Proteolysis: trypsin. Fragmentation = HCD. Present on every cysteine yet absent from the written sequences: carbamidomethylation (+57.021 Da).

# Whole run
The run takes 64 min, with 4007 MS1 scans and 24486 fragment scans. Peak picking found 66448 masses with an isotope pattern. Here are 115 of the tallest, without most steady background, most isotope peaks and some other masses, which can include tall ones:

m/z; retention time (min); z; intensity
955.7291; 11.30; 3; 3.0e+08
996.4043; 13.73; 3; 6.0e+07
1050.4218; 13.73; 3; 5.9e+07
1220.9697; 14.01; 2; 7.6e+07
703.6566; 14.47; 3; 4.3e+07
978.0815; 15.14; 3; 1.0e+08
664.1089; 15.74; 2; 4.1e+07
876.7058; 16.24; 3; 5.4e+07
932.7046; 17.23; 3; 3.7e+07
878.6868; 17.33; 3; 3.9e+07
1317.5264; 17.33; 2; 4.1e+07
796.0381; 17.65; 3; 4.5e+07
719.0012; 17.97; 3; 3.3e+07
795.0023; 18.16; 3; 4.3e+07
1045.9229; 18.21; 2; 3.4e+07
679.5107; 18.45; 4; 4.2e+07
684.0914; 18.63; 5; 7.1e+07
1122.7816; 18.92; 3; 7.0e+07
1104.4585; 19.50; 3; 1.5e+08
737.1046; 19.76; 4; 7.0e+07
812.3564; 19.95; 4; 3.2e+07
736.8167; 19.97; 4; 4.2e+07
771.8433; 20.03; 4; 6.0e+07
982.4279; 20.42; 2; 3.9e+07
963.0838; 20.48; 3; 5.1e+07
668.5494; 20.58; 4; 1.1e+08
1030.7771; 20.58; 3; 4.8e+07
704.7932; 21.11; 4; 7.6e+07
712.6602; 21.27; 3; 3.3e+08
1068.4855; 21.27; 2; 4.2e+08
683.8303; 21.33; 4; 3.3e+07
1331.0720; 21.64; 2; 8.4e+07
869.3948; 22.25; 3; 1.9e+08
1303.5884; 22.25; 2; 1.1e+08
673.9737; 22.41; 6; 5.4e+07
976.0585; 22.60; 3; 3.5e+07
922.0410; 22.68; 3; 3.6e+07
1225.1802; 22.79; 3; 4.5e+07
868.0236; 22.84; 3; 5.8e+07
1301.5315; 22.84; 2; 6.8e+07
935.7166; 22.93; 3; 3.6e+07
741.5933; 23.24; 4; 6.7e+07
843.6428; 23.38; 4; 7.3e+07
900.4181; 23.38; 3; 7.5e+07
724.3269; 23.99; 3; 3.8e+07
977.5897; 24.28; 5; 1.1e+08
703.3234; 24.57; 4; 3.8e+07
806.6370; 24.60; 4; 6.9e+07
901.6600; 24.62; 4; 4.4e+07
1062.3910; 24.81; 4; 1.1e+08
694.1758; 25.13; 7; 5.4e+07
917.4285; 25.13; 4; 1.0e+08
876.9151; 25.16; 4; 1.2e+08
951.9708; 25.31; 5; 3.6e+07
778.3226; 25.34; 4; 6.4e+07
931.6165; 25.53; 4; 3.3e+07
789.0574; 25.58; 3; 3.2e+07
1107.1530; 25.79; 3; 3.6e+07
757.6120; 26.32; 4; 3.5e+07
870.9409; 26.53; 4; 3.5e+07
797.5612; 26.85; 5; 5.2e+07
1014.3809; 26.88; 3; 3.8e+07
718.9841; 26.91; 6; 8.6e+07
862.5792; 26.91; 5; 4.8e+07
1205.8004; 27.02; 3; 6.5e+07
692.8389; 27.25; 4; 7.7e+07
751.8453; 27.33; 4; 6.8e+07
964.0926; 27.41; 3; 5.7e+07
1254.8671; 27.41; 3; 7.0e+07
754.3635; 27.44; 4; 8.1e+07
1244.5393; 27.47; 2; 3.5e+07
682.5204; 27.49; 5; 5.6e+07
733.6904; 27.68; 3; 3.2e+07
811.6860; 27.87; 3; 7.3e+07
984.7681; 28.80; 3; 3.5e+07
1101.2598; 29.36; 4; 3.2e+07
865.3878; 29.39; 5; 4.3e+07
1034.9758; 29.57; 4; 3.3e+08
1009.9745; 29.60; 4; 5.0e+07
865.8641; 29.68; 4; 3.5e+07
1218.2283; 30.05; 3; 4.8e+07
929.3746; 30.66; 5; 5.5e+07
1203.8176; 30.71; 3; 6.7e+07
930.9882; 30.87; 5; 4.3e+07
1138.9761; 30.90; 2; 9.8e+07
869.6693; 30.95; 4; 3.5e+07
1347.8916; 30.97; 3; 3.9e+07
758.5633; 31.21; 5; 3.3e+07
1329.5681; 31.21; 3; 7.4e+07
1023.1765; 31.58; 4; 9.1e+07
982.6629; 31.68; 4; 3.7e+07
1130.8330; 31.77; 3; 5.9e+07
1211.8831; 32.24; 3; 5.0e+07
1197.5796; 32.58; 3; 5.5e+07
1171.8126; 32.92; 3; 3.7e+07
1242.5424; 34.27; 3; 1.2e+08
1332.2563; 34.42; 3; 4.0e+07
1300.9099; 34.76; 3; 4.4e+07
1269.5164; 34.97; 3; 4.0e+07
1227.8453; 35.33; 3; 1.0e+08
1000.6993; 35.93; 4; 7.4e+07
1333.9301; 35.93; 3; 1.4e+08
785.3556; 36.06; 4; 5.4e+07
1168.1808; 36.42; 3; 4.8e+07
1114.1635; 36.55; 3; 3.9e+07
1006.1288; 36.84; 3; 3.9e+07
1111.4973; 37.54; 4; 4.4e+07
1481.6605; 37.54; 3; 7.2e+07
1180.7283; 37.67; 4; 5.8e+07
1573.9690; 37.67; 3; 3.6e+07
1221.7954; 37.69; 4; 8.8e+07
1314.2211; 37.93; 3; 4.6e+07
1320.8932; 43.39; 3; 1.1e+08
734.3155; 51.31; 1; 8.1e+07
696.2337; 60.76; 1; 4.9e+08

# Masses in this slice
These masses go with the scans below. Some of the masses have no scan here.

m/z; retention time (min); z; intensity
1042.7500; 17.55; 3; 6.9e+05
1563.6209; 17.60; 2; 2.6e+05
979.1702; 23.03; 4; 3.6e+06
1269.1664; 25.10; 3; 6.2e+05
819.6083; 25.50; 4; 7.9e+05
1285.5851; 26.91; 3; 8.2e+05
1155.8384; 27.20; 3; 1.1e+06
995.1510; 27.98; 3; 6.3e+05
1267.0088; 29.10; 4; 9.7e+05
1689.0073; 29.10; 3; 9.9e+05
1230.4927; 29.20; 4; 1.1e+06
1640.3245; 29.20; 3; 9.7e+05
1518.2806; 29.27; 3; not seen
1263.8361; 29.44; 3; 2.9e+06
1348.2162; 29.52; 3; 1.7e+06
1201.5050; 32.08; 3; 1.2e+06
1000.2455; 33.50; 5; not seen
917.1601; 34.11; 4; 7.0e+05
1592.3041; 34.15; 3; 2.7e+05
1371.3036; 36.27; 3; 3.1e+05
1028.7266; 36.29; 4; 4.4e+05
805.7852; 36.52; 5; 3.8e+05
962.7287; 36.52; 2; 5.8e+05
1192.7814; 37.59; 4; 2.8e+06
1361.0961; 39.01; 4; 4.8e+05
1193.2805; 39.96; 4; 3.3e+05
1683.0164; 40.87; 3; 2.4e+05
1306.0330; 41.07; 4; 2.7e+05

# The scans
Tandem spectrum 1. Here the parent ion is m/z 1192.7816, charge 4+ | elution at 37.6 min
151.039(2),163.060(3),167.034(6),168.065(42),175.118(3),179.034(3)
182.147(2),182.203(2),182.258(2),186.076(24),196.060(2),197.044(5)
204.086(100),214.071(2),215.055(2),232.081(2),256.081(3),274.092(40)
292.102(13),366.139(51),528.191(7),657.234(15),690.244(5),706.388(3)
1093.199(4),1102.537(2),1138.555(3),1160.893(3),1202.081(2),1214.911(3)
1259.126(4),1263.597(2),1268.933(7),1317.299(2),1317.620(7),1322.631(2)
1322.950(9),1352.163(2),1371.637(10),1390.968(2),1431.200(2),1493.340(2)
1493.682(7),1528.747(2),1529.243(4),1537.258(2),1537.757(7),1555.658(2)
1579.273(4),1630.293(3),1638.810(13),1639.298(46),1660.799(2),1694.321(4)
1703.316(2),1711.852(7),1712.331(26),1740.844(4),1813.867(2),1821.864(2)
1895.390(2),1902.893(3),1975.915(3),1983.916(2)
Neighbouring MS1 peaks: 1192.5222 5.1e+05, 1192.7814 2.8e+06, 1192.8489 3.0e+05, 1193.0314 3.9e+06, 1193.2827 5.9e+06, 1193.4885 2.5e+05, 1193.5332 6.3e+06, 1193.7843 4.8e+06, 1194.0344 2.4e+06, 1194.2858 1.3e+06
Ion assignments: nothing assigned
Match: unknown

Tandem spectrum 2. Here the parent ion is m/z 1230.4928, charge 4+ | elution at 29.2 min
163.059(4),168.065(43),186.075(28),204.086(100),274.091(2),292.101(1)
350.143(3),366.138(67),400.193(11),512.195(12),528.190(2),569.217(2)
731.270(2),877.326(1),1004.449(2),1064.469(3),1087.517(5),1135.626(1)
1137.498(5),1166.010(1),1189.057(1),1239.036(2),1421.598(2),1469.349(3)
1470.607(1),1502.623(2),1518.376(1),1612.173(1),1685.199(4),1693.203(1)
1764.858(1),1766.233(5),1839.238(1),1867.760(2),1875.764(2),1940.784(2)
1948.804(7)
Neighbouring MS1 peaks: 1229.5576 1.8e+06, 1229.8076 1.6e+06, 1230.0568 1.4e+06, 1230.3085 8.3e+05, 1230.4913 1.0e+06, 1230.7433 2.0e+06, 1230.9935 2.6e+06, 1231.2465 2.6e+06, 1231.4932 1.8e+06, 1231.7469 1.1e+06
Ion assignments: nothing assigned
Match: unidentified

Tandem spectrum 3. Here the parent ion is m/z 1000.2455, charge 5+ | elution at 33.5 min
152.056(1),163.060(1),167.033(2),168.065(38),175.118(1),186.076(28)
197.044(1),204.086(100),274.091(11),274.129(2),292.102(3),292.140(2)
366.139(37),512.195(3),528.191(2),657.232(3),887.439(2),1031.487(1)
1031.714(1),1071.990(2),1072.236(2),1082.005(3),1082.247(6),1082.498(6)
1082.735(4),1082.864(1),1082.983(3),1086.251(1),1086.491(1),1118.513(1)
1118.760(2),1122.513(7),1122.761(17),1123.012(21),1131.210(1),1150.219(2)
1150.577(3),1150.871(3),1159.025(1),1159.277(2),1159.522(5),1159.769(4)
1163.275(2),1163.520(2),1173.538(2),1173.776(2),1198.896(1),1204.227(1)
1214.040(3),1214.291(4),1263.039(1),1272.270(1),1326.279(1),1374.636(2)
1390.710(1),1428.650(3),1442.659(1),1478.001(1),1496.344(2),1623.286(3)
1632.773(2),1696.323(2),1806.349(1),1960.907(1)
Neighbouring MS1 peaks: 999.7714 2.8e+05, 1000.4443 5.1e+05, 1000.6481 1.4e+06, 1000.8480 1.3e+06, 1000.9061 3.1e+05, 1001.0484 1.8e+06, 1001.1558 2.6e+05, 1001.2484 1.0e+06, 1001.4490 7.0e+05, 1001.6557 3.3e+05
Ion assignments: nothing assigned
Match: unidentified

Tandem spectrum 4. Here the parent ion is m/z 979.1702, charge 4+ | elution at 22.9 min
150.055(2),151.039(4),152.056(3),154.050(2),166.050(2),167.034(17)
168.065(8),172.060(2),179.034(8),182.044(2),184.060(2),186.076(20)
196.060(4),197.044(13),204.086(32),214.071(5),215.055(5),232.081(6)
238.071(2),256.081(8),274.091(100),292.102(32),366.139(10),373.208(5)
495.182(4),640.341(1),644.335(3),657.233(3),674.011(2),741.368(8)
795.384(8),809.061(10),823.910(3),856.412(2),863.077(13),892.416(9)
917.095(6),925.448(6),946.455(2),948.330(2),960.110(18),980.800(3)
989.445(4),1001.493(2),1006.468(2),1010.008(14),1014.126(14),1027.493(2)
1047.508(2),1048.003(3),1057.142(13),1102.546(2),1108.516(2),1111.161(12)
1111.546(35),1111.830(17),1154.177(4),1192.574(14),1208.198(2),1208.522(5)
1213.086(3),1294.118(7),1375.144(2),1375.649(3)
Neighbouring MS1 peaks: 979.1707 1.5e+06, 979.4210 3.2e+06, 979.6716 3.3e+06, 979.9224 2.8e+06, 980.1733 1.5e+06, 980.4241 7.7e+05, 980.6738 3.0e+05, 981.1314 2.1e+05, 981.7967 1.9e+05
Ion assignments: nothing assigned
Match: unassigned

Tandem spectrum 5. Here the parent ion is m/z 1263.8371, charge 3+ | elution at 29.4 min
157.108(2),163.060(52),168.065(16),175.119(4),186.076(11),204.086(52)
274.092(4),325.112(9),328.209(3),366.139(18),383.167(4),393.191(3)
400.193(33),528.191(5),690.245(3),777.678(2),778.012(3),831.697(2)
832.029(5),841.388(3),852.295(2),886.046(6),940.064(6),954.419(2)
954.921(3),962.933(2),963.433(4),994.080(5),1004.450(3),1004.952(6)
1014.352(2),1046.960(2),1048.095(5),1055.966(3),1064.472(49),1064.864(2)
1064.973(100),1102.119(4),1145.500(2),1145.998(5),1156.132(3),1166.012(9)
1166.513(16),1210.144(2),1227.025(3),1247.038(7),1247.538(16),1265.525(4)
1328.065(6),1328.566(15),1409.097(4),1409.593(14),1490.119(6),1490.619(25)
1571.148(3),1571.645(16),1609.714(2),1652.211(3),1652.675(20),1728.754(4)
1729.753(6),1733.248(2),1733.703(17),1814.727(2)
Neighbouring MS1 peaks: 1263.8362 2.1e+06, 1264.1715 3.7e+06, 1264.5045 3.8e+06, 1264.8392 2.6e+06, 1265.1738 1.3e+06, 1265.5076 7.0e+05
Ion assignments: 175.119 = y1 +R, 393.191 = y3 +MS, 400.193 = b3 +RQD, 841.388 = b7, 157.108 = y1-H2O, 383.167 = b3-NH3, 1733.703 = b15-NH3, 168.065 = HexNAc-2H2O oxonium, 186.076 = HexNAc-H2O oxonium, 204.086 = HexNAc oxonium, 366.139 = HexHexNAc oxonium, 528.191 = Hex2HexNAc oxonium, 777.678 = Y2+++, 831.697 = Y3+++, 962.933 = Y0++, 1064.472 = Y1++, 1166.012 = Y2++, 1247.038 = Y3++, 1328.065 = Y4++, 1409.097 = Y5++, 778.012 = Y2+++ M+1, 963.433 = Y0++ M+1, 1064.973 = Y1++ M+1, 1166.513 = Y2++ M+1, 1247.538 = Y3++ M+1, 1328.566 = Y4++ M+1
Match: RQDPASWNETFAEMSR, glycosylated (about 1865 Da of glycan, composition uncertain)
Certainty: probable, 90%
Lower-ranked matches: none close

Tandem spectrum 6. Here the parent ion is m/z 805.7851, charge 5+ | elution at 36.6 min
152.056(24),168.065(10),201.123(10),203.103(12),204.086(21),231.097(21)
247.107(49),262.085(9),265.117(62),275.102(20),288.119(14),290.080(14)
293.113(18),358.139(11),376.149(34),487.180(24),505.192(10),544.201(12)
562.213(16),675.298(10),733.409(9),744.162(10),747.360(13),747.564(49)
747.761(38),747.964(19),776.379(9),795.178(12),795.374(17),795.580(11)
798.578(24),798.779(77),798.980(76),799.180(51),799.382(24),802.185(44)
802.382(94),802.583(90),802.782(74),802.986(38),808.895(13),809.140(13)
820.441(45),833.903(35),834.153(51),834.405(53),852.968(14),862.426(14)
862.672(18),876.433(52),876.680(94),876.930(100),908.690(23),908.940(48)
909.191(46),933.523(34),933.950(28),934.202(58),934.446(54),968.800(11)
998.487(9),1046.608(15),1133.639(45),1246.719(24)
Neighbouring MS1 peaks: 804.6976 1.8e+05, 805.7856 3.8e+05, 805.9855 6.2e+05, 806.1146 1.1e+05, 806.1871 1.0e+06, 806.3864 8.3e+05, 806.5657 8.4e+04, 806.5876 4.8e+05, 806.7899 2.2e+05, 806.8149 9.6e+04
Ion assignments: 733.409 = y6, 820.441 = y7 +S, 933.523 = y8 +L, 1046.608 = y9 +L, 1133.639 = y10 +S, 1246.719 = y11 +I, 852.968 = y16++, 747.360 = y35^5, 293.113 = b2 +EY, 275.102 = b2-H2O, 376.149 = b3-H2O, 505.192 = b4-H2O, 562.213 = b5-H2O, 675.298 = b6-H2O, 265.117 = a2, 802.185 = prec-H2O^5, 802.382 = prec-NH3^5, 288.119 = internal TEG, 747.564 = y35^5 M+1, 747.761 = y35^5 M+2, 747.964 = y35^5 M+3, 802.583 = prec-NH3^5 M+1, 802.782 = prec-NH3^5 M+2, 802.986 = prec-NH3^5 M+3
Match: EYTEGLTEAKEDDDGDHSSLQSGQSVISLLSSEELKK
Certainty: possible, 60%
Lower-ranked matches: none close

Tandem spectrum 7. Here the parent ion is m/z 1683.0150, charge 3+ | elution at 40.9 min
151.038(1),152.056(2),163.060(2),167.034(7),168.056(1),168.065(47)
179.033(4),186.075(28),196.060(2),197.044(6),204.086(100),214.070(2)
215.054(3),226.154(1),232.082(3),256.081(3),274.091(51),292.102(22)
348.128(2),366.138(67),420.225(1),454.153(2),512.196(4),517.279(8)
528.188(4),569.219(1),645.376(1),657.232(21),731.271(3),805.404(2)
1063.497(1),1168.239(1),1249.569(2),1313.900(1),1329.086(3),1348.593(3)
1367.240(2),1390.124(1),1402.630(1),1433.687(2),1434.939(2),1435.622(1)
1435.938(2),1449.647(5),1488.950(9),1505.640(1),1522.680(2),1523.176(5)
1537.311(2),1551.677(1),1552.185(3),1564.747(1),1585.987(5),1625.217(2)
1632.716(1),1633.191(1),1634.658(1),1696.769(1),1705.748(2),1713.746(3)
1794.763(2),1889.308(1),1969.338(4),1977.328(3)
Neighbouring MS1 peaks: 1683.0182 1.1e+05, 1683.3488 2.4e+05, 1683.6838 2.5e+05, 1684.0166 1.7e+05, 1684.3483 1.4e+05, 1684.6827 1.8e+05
Ion assignments: 420.225 = y3 +CLK, 517.279 = y4 +P, 645.376 = y5 +K, 805.404 = y6 +C, 1063.497 = y8 +EE, 1249.569 = y9 +W, 1433.687 = y11 +AL, 1564.747 = y12 +M, 1632.716 = b14, 168.065 = HexNAc-2H2O oxonium, 186.075 = HexNAc-H2O oxonium, 204.086 = HexNAc oxonium, 274.091 = NeuAc-H2O oxonium, 292.102 = NeuAc oxonium, 366.138 = HexHexNAc oxonium, 512.196 = HexHexNAcFuc oxonium, 528.188 = Hex2HexNAc oxonium, 657.232 = HexHexNAcNeuAc oxonium, 1449.647 = Y1++, 1522.680 = Y1+Fuc++, 226.154 = internal KP, 1523.176 = Y1+Fuc++ M+1
Match: ELPGVCN[+2350.8304]ETMMALWEECKPCLK selected as M+1
Certainty: probable, 90%
Lower-ranked matches: none close

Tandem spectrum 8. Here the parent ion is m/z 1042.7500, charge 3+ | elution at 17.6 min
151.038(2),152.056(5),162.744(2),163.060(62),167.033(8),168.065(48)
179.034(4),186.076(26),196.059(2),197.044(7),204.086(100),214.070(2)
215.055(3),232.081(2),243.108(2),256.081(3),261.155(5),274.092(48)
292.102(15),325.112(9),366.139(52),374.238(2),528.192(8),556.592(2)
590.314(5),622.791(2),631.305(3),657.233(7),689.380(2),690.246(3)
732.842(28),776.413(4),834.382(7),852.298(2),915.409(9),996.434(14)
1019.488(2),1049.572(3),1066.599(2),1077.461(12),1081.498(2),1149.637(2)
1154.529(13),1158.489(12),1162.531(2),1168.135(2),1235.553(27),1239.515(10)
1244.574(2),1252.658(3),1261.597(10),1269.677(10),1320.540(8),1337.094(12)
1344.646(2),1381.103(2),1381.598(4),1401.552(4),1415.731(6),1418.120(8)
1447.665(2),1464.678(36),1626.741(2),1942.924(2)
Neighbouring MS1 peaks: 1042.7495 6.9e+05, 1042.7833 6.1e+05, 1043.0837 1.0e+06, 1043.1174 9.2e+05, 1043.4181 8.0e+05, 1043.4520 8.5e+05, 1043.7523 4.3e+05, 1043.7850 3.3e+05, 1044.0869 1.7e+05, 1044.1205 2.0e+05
Ion assignments: 261.155 = y3 +GGK, 374.238 = y4 +I, 590.314 = y6 +SE, 689.380 = y7 +V, 776.413 = y8 +S, 1019.488 = y10 +NE, 243.108 = b2 +NQ, 168.065 = HexNAc-2H2O oxonium, 186.076 = HexNAc-H2O oxonium, 204.086 = HexNAc oxonium, 366.139 = HexHexNAc oxonium, 528.192 = Hex2HexNAc oxonium, 556.592 = Y2+++, 631.305 = Y0++, 732.842 = Y1++, 834.382 = Y2++, 915.409 = Y3++, 996.434 = Y4++, 1077.461 = Y5++, 1261.597 = Y0, 1464.678 = Y1
Match: NQNESVSEIGGK with an N-glycan of about 1865 Da, composition not settled
Certainty: probable, 90%
Lower-ranked matches: none close

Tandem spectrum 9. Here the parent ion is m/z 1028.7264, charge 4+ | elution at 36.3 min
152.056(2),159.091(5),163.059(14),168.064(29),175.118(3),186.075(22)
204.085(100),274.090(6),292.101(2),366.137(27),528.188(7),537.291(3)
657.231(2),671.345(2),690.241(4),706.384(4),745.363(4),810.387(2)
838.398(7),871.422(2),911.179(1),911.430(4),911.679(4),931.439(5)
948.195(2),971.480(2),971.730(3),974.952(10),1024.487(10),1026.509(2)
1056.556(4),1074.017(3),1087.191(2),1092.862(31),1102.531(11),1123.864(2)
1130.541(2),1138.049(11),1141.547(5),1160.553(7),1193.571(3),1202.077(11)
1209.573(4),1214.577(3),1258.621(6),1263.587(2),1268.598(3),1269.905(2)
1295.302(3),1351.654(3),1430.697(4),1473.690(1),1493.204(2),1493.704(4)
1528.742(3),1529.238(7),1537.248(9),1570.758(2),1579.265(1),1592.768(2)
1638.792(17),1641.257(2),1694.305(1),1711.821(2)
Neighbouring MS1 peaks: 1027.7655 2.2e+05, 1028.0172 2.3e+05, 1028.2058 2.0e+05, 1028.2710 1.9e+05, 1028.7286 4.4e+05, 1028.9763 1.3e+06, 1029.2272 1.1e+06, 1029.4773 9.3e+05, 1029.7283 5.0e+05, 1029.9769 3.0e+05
Ion assignments: 175.118 = y1 +R, 706.384 = y6, 537.291 = y9++ +PNR, 745.363 = y13++, 838.398 = y15++ +GE, 931.439 = y16++ +W, 974.952 = y17++ +S, 1024.487 = y18++ +V, 1074.017 = y19++ +V, 1102.531 = y20++ +G, 1138.049 = y21++ +A, 1202.077 = y22++ +Q, 1258.621 = y23++ +L, 1351.654 = y24++ +W, 1430.697 = y26++ +GT, 671.345 = b6, 1056.556 = y9-NH3, 1193.571 = y22-NH3++, 168.064 = HexNAc-2H2O oxonium, 186.075 = HexNAc-H2O oxonium, 204.085 = HexNAc oxonium, 366.137 = HexHexNAc oxonium, 528.188 = Hex2HexNAc oxonium, 911.179 = Y3++++, 1092.862 = Y1+++, 1141.547 = Y1+Fuc+++, 1160.553 = Y2+++, 1214.577 = Y3+++, 1268.598 = Y4+++, 1537.248 = Y0++, 1638.792 = Y1++, 1711.821 = Y1+Fuc++, 159.091 = imm. W, 911.430 = Y3++++ M+1, 911.679 = Y3++++ M+2
Match: VNGTWLQAGVVSWGEGCAQPNRPGIYTR plus an N-glycan near 1038 Da; its composition is open
Certainty: probable, 90%
Lower-ranked matches: none close

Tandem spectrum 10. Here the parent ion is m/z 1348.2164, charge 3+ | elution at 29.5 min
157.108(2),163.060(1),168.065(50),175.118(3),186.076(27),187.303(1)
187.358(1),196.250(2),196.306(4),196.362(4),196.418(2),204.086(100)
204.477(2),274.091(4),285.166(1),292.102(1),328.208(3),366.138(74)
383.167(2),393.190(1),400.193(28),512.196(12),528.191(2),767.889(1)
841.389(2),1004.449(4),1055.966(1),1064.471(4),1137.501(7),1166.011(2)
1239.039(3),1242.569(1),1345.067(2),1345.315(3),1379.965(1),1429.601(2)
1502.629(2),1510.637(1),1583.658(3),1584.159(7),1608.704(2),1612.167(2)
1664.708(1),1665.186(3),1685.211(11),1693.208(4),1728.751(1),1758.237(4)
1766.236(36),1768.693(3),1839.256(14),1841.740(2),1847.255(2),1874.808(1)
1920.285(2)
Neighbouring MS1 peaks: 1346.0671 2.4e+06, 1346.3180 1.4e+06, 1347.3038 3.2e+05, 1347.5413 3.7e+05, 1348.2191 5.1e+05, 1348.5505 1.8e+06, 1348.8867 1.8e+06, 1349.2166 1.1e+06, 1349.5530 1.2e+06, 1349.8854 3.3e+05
Ion assignments: 175.118 = y1 +R, 393.190 = y3 +MS, 285.166 = b2 +RQ, 400.193 = b3 +D, 841.389 = b7, 157.108 = y1-H2O, 383.167 = b3-NH3, 168.065 = HexNAc-2H2O oxonium, 186.076 = HexNAc-H2O oxonium, 204.086 = HexNAc oxonium, 366.138 = HexHexNAc oxonium, 512.196 = HexHexNAcFuc oxonium, 528.191 = Hex2HexNAc oxonium, 1064.471 = Y1++, 1137.501 = Y1+Fuc++, 1166.011 = Y2++, 1239.039 = Y2+Fuc++
Match: RQDPASWNETFAEMSR with an N-glycan of about 2118 Da, composition not settled
Certainty: probable, 90%
Lower-ranked matches: none close

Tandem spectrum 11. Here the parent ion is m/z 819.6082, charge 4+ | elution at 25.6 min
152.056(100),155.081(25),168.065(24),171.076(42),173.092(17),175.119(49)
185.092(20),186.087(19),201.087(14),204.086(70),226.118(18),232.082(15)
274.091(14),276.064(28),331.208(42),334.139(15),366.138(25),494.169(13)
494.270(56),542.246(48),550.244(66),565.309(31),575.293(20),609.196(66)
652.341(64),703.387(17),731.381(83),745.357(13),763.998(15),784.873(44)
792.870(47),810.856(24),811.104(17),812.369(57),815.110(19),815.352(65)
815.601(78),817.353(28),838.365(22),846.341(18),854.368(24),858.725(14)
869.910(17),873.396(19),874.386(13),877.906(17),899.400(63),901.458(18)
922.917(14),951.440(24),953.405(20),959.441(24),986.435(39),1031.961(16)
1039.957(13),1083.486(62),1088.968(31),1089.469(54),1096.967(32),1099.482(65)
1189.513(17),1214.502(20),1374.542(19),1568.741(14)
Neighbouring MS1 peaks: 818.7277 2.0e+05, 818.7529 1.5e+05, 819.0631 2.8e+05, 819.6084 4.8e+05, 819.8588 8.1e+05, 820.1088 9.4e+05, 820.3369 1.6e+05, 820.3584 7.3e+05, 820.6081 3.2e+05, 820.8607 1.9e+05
Ion assignments: 175.119 = y1 +R, 331.208 = y3 +GV, 494.270 = y4 +Y, 565.309 = y5 +A, 652.341 = y6 +S, 812.369 = y7 +C, 899.400 = y8 +S, 986.435 = y9 +S, 1099.482 = y10 +P[+15.9949], 550.244 = y10++, 1214.502 = y11 +D, 1374.542 = y12 +C, 155.081 = b2 +GP, 575.293 = b6, 731.381 = b8 +GV, 901.458 = b10 +P[+15.9949]G, 1568.741 = b17, 784.873 = b17++, 869.910 = b19++ +P[+15.9949]G, 951.440 = b20++ +Y, 1088.968 = b22++ +CD, 703.387 = a8, 815.110 = prec-H2O++++, 815.352 = prec-NH3++++, 171.076 = internal P[+15.9949]G, 173.092 = internal P[+15.9949]S-CO, 186.087 = internal QG, 201.087 = internal P[+15.9949]S, 226.118 = internal PQ, 276.064 = internal CD, 334.139 = internal P[+15.9949]GY, 494.169 = internal P[+15.9949]GYC, 609.196 = internal P[+15.9949]GYCD, 815.601 = prec-NH3++++ M+1, 1089.469 = b22++ M+1
Match: GPP[+15.9949]GHLGVP[+15.9949]GPQGP[+15.9949]SGQP[+15.9949]GYCDP[+15.9949]SSCSAYGVR
Certainty: unlikely, 30%
Lower-ranked matches: GPP[+15.9949]GHLGVP[+15.9949]GP[+15.9949]QGPSGQP[+15.9949]GYCDP[+15.9949]SSCSAYGVR (unlikely, 30%); GPP[+15.9949]GHLGVP[+15.9949]GP[+15.9949]QGP[+15.9949]SGQPGYCDP[+15.9949]SSCSAYGVR (unlikely, 5%)

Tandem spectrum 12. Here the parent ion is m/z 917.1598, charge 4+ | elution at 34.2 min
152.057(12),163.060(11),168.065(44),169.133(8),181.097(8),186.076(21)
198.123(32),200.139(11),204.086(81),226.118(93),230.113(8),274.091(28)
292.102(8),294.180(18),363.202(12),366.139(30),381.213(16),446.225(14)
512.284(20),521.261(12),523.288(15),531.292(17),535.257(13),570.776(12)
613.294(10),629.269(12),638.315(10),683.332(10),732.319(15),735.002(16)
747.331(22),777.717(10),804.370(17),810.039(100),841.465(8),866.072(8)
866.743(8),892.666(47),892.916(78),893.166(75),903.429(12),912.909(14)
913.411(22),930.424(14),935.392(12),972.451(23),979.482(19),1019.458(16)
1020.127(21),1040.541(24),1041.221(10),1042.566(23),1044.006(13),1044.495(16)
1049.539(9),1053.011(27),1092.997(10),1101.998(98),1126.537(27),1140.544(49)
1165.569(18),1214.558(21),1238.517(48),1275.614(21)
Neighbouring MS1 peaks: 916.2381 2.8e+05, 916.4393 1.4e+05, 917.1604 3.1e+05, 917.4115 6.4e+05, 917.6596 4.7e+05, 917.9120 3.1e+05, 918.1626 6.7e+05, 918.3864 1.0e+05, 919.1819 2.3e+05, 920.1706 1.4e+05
Ion assignments: 294.180 = y2 +FK, 381.213 = y3 +S, 523.288 = y5 +AA, 638.315 = y6 +D, 930.424 = y8 +YE, 1126.537 = y10 +PV, 1101.998 = y19++, 735.002 = y19+++, 1214.558 = y21++ +PQ, 810.039 = y21+++, 866.072 = y23+++ +PA, 1019.458 = y27+++, 200.139 = b2 +AK, 804.370 = b7, 903.429 = b8 +V, 1238.517 = b11 +S[+79.9663]PA, 732.319 = b13++ +PQ, 363.202 = y3-H2O, 1053.011 = y19-H3PO4++, 1092.997 = y19-H2O++, 1165.569 = y21-H3PO4++, 512.284 = b5-H3PO4, 972.451 = b9-H3PO4, 535.257 = b10-H3PO4++, 1140.544 = b11-H3PO4, 570.776 = b11-H3PO4++, 683.332 = b13-H3PO4++, 892.666 = prec-H3PO4++++, 912.909 = prec-NH3++++, 198.123 = internal PQ-CO, 226.118 = internal PQ, 230.113 = internal TQ, 613.294 = internal PTEER, 629.269 = internal PPVS[+79.9663]PA, 892.916 = prec-H3PO4++++ M+1, 893.166 = prec-H3PO4++++ M+2
Match: AKTQT[+79.9663]PPVS[+79.9663]PAPQPTEERLPSS[+79.9663]PVYEDAASFK
Certainty: possible, 55%
Lower-ranked matches: AKTQT[+79.9663]PPVS[+79.9663]PAPQPTEERLPS[+79.9663]SPVYEDAASFK (unlikely, 20%); AKT[+79.9663]QTPPVS[+79.9663]PAPQPTEERLPSS[+79.9663]PVYEDAASFK (unlikely, 5%)

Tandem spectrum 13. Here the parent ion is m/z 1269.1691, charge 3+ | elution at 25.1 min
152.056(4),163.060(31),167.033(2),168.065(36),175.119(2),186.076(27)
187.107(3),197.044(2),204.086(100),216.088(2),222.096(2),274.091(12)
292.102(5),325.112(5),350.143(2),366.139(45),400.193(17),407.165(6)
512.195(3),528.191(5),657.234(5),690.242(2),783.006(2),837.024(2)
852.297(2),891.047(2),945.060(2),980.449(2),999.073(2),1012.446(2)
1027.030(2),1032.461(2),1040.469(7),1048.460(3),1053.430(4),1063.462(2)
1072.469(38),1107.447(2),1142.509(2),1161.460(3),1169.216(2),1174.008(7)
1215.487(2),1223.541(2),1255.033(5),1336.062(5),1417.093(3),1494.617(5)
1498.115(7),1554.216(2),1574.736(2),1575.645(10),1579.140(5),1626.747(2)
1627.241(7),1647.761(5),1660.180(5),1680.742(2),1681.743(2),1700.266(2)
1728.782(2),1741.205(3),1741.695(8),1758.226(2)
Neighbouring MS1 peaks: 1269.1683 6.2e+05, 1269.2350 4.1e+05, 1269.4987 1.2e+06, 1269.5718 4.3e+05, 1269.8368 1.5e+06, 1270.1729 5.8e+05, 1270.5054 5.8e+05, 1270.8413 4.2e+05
Ion assignments: nothing assigned
Match: no peptide assigned

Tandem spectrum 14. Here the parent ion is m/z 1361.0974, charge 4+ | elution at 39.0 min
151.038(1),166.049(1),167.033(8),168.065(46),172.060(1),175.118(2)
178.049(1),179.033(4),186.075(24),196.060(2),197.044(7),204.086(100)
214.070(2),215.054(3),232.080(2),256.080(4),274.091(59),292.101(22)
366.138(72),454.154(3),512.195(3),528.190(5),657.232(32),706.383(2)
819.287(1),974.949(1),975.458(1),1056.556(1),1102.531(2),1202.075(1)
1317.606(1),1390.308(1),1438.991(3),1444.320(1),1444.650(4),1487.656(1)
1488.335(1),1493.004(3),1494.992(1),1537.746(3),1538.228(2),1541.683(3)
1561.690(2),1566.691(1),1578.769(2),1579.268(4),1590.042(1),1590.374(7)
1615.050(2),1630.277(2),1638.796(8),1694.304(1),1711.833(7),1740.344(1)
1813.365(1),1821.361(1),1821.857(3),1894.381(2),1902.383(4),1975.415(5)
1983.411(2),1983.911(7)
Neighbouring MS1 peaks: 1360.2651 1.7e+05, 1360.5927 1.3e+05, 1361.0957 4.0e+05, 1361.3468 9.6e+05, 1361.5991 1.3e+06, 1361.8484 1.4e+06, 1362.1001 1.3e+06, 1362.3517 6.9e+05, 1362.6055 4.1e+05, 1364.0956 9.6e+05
Ion assignments: nothing assigned
Match: no confident match

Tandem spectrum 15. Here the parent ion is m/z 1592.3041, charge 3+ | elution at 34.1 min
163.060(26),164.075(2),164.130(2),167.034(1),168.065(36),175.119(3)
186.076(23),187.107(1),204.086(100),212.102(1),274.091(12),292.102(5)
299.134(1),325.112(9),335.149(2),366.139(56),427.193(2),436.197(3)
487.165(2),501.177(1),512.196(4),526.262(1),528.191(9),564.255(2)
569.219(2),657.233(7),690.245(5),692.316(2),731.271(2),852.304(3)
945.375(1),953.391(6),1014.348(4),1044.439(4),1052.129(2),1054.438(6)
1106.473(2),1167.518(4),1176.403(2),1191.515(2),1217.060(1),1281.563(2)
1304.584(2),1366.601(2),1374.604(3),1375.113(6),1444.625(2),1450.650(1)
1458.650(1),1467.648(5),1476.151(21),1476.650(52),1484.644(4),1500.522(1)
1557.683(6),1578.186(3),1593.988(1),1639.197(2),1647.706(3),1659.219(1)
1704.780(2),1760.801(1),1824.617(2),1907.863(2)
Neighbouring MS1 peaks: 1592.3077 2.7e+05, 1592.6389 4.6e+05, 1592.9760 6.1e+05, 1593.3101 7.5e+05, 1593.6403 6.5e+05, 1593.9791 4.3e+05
Ion assignments: 175.119 = y1 +R, 335.149 = y2 +C, 436.197 = y3 +T, 564.255 = y4 +Q, 692.316 = y5 +Q, 953.391 = y7 +TC, 1054.438 = y8 +T, 1167.518 = y9 +L, 1281.563 = y10 +N, 1444.625 = y11 +Y, 1704.780 = y13 +FL, 945.375 = b9, 1044.439 = b10 +V, 1191.515 = b11 +F, 1304.584 = b12 +L, 1467.648 = b13 +Y, 501.177 = b5-H2O, 187.107 = a2, 168.065 = HexNAc-2H2O oxonium, 186.076 = HexNAc-H2O oxonium, 204.086 = HexNAc oxonium, 366.139 = HexHexNAc oxonium, 528.191 = Hex2HexNAc oxonium, 1052.129 = Y2+++, 1374.604 = Y0++, 1476.151 = Y1++, 212.102 = internal PN, 299.134 = internal PNS, 427.193 = internal PNSQ, 526.262 = internal PNSQV, 1375.113 = Y0++ M+1, 1476.650 = Y1++ M+1
Match: DVGSCPNSQVFLYNLTTCQQTCR with an N-glycan of about 2027 Da, composition not settled
Certainty: probable, 90%
Lower-ranked matches: none close

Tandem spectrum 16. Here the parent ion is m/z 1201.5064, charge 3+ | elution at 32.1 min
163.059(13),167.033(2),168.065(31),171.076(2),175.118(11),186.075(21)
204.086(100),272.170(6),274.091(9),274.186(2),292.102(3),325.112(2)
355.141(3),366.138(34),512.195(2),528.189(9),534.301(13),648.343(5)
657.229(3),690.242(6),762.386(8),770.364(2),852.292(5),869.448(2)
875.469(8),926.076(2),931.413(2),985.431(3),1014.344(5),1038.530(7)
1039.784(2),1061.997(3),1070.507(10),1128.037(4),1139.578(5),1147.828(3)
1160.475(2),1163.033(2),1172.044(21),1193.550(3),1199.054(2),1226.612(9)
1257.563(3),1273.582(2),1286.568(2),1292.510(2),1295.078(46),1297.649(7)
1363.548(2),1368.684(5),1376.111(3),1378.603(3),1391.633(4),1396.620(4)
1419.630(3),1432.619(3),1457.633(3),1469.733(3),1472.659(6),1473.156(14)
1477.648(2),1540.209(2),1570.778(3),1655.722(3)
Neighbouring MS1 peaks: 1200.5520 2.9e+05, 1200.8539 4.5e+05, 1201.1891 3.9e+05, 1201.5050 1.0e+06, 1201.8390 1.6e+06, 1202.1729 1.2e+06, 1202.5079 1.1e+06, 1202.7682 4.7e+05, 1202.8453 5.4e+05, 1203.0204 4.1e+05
Ion assignments: 175.118 = y1 +R, 274.186 = y2 +V, 534.301 = y4 +PY, 648.343 = y5 +N, 762.386 = y6 +N, 875.469 = y7 +L, 1038.530 = y8 +Y, 1139.578 = y9 +T, 1226.612 = y10 +S, 1297.649 = y11 +A, 1368.684 = y12 +A, 1469.733 = y13 +T, 1570.778 = y14 +T, 1070.507 = y19++, 1160.475 = b11, 1061.997 = y19-NH3++, 168.065 = HexNAc-2H2O oxonium, 186.075 = HexNAc-H2O oxonium, 204.086 = HexNAc oxonium, 366.138 = HexHexNAc oxonium, 528.189 = Hex2HexNAc oxonium, 931.413 = Y2+++, 985.431 = Y3+++, 1295.078 = Y1++, 1396.620 = Y2++, 1477.648 = Y3++, 355.141 = internal PPC
Match: MDPPCTNTTAASTYLNNPYVR with an N-glycan of about 1216 Da, composition not settled
Certainty: probable, 90%
Lower-ranked matches: none close

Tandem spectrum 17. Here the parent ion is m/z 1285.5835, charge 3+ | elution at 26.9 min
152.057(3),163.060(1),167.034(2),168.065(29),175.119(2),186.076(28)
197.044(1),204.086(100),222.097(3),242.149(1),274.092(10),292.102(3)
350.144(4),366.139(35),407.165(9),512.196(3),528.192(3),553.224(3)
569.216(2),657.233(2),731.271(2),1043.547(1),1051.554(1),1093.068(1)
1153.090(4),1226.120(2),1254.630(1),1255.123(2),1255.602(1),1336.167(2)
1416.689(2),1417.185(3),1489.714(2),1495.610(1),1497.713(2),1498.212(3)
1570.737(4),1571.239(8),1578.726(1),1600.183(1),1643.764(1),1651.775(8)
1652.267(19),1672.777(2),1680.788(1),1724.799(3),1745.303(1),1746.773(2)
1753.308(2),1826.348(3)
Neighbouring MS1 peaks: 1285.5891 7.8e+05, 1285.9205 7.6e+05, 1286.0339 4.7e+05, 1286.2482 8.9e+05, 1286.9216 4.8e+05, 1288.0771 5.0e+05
Ion assignments: nothing assigned
Match: not identified

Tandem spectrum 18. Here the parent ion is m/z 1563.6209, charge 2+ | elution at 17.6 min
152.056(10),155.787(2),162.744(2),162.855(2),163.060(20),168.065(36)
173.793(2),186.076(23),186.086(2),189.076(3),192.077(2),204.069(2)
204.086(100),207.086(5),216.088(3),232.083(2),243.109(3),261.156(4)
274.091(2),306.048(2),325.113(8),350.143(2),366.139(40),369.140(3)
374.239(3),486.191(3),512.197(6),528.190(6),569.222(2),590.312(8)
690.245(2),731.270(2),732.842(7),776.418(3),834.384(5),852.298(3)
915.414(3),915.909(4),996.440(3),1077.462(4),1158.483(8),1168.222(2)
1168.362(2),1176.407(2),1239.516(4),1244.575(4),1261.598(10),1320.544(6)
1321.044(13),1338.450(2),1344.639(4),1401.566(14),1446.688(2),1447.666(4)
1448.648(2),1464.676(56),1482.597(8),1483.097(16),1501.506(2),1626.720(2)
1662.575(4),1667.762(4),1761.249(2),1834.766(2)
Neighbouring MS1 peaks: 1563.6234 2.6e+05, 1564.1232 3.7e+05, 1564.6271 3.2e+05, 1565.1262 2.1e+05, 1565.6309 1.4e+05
Ion assignments: 261.156 = y3 +GGK, 374.239 = y4 +I, 590.312 = y6 +SE, 776.418 = y8 +SV, 243.109 = b2 +NQ, 486.191 = b4 +NE, 168.065 = HexNAc-2H2O oxonium, 186.076 = HexNAc-H2O oxonium, 204.086 = HexNAc oxonium, 366.139 = HexHexNAc oxonium, 528.190 = Hex2HexNAc oxonium, 732.842 = Y1++, 834.384 = Y2++, 915.414 = Y3++, 996.440 = Y4++, 1077.462 = Y5++, 1261.598 = Y0, 1464.676 = Y1, 1667.762 = Y2, 915.909 = Y3++ M+1
Match: NQNESVSEIGGK carrying about 1865 Da of N-glycan of unsettled composition
Certainty: probable, 90%
Lower-ranked matches: none close

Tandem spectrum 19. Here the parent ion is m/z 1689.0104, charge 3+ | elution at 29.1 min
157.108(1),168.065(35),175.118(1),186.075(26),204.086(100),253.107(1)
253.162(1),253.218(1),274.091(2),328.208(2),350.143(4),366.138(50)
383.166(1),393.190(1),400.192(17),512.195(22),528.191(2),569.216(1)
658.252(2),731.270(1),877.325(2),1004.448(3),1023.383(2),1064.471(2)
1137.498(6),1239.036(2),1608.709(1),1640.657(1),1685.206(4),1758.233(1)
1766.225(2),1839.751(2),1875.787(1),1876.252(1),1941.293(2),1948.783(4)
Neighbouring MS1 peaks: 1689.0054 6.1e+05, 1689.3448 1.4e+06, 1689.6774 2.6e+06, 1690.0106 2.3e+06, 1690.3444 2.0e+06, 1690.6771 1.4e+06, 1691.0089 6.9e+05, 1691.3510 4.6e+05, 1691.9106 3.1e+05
Ion assignments: 175.118 = y1 +R, 393.190 = y3 +MS, 400.192 = b3 +RQD, 157.108 = y1-H2O, 253.107 = y4-NH3++, 383.166 = b3-NH3, 168.065 = HexNAc-2H2O oxonium, 186.075 = HexNAc-H2O oxonium, 204.086 = HexNAc oxonium, 274.091 = NeuAc-H2O oxonium, 366.138 = HexHexNAc oxonium, 512.195 = HexHexNAcFuc oxonium, 528.191 = Hex2HexNAc oxonium, 1064.471 = Y1++, 1137.498 = Y1+Fuc++, 1239.036 = Y2+Fuc++
Match: RQDPASWNETFAEMSR plus an N-glycan near 3139 Da; its composition is open, taking the precursor as the M+1 isotope peak
Certainty: probable, 90%
Lower-ranked matches: none close

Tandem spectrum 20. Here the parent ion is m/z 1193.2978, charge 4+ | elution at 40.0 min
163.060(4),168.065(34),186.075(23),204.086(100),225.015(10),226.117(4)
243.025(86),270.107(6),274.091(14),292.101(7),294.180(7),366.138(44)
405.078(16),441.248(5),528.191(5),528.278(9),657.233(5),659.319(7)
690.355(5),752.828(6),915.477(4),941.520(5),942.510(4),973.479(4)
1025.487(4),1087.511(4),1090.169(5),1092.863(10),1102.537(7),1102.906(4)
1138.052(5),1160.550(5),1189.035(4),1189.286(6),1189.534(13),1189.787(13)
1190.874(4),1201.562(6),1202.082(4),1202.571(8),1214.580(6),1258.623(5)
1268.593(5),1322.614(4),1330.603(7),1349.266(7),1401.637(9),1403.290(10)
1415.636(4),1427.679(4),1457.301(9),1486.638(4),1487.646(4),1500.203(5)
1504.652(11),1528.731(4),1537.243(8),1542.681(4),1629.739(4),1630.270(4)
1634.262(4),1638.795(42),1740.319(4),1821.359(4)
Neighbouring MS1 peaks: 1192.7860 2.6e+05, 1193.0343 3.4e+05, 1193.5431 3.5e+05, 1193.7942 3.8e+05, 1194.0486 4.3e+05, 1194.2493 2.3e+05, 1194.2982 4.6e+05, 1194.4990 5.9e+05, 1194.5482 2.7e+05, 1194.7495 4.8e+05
Ion assignments: nothing assigned
Match: no peptide assigned

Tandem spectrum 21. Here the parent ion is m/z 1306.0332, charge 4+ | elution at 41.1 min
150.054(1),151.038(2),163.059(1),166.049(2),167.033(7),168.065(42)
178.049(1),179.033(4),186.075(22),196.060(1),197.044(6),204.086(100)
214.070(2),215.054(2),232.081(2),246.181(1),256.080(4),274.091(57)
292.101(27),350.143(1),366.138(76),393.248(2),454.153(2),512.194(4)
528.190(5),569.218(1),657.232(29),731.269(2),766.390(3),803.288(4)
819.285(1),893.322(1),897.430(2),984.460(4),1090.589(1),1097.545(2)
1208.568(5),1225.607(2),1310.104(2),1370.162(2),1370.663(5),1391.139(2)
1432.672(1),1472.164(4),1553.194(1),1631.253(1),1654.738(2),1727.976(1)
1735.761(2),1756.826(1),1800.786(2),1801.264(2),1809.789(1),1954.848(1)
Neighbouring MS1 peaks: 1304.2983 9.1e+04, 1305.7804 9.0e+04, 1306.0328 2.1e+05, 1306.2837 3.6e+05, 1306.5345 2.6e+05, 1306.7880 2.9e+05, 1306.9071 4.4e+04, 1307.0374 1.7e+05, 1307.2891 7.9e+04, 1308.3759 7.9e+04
Ion assignments: 246.181 = y2 +VK, 393.248 = y3 +F, 766.390 = y7, 897.430 = y8 +M, 984.460 = y9 +S, 1097.545 = y10 +L, 1225.607 = y11 +Q, 1756.826 = y16, 1208.568 = y11-NH3, 168.065 = HexNAc-2H2O oxonium, 186.075 = HexNAc-H2O oxonium, 204.086 = HexNAc oxonium, 274.091 = NeuAc-H2O oxonium, 292.101 = NeuAc oxonium, 366.138 = HexHexNAc oxonium, 512.194 = HexHexNAcFuc oxonium, 528.190 = Hex2HexNAc oxonium, 657.232 = HexHexNAcNeuAc oxonium, 1310.104 = Y2++, 1391.139 = Y3++, 1472.164 = Y4++, 1553.194 = Y5++
Match: TLN[+3007.0580]QSSDELQLSMGNAMFVK selected as M+1
Certainty: probable, 90%
Lower-ranked matches: none close

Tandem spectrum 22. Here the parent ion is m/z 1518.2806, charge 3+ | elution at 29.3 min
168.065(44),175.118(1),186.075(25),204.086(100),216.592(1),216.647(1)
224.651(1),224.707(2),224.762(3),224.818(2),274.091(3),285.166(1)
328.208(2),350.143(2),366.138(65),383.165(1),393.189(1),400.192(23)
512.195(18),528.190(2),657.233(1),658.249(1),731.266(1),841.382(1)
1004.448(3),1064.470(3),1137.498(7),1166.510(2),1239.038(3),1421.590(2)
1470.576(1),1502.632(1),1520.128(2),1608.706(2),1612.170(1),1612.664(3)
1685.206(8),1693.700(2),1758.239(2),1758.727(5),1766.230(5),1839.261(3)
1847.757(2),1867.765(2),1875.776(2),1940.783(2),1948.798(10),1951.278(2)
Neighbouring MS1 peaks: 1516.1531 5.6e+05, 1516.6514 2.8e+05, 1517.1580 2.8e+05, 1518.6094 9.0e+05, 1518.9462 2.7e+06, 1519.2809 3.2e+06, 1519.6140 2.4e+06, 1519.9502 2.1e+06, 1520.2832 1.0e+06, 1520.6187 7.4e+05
Ion assignments: 175.118 = y1 +R, 393.189 = y3 +MS, 285.166 = b2 +RQ, 400.192 = b3 +D, 383.165 = b3-NH3, 168.065 = HexNAc-2H2O oxonium, 186.075 = HexNAc-H2O oxonium, 204.086 = HexNAc oxonium, 274.091 = NeuAc-H2O oxonium, 366.138 = HexHexNAc oxonium, 512.195 = HexHexNAcFuc oxonium, 528.190 = Hex2HexNAc oxonium, 657.233 = HexHexNAcNeuAc oxonium, 1064.470 = Y1++, 1137.498 = Y1+Fuc++, 1239.038 = Y2+Fuc++
Match: RQDPASWNETFAEMSR, glycosylated (about 2628 Da of glycan, composition uncertain)
Certainty: probable, 90%
Lower-ranked matches: none close

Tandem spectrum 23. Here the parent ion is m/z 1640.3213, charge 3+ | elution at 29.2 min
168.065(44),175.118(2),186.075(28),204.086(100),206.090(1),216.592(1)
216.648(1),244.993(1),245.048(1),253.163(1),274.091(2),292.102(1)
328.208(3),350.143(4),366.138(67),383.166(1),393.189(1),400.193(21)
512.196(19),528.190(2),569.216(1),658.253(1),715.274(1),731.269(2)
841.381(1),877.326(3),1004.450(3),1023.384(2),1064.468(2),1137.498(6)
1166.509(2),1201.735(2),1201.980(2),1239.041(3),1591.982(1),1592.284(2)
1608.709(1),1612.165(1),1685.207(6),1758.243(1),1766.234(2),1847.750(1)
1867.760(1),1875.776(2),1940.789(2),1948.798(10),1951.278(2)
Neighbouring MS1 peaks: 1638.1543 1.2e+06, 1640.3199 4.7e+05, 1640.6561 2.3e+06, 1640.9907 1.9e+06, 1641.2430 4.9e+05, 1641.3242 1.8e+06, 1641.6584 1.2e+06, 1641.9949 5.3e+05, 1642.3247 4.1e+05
Ion assignments: 175.118 = y1 +R, 393.189 = y3 +MS, 400.193 = b3 +RQD, 841.381 = b7, 383.166 = b3-NH3, 168.065 = HexNAc-2H2O oxonium, 186.075 = HexNAc-H2O oxonium, 204.086 = HexNAc oxonium, 274.091 = NeuAc-H2O oxonium, 292.102 = NeuAc oxonium, 366.138 = HexHexNAc oxonium, 512.196 = HexHexNAcFuc oxonium, 528.190 = Hex2HexNAc oxonium, 1064.468 = Y1++, 1137.498 = Y1+Fuc++, 1239.041 = Y2+Fuc++
Match: RQDPASWN[+2993.0787]ETFAEMSR selected as M+1
Certainty: probable, 90%
Lower-ranked matches: none close

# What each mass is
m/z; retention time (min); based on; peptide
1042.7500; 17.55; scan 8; NQNESVSEIGGK with an N-glycan of about 1865 Da, composition not settled
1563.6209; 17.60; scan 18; NQNESVSEIGGK plus an N-glycan near 1865 Da; its composition is open
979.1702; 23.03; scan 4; unknown
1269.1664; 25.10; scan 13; unknown
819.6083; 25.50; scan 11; GPP[+15.9949]GHLGVP[+15.9949]GPQGP[+15.9949]SGQP[+15.9949]GYCDP[+15.9949]SSCSAYGVR (only a guess)
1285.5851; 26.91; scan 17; unknown
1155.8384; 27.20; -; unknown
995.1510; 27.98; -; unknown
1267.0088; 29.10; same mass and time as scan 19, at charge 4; RQDPASWNETFAEMSR with an N-glycan of about 3139 Da, composition not settled, taking the precursor as the M+1 isotope peak
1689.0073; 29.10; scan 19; RQDPASWNETFAEMSR plus an N-glycan near 3139 Da; its composition is open, taking the precursor as the M+1 isotope peak
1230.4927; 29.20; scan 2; unknown
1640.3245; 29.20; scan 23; RQDPASWN[+2993.0787]ETFAEMSR selected as M+1
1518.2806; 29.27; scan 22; RQDPASWNETFAEMSR plus an N-glycan near 2628 Da; its composition is open
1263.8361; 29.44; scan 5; RQDPASWNETFAEMSR with an N-glycan of about 1865 Da, composition not settled
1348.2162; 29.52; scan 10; RQDPASWNETFAEMSR with an N-glycan of about 2118 Da, composition not settled
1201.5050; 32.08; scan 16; MDPPCTNTTAASTYLNNPYVR plus an N-glycan near 1216 Da; its composition is open
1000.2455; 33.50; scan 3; unknown
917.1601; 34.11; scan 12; AKTQT[+79.9663]PPVS[+79.9663]PAPQPTEERLPSS[+79.9663]PVYEDAASFK (site uncertain)
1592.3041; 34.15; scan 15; DVGSCPNSQVFLYNLTTCQQTCR, glycosylated (about 2027 Da of glycan, composition uncertain)
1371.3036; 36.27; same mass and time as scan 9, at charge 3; VNGTWLQAGVVSWGEGCAQPNRPGIYTR with an N-glycan of about 1038 Da, composition not settled
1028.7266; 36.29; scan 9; VNGTWLQAGVVSWGEGCAQPNRPGIYTR with an N-glycan of about 1038 Da, composition not settled
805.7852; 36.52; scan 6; EYTEGLTEAKEDDDGDHSSLQSGQSVISLLSSEELKK (uncertain)
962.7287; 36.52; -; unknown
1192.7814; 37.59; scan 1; unknown
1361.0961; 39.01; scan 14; unknown
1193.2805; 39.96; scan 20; unknown
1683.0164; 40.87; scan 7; ELPGVCN[+2350.8304]ETMMALWEECKPCLK selected as M+1
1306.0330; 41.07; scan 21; TLN[+3007.0580]QSSDELQLSMGNAMFVK selected as M+1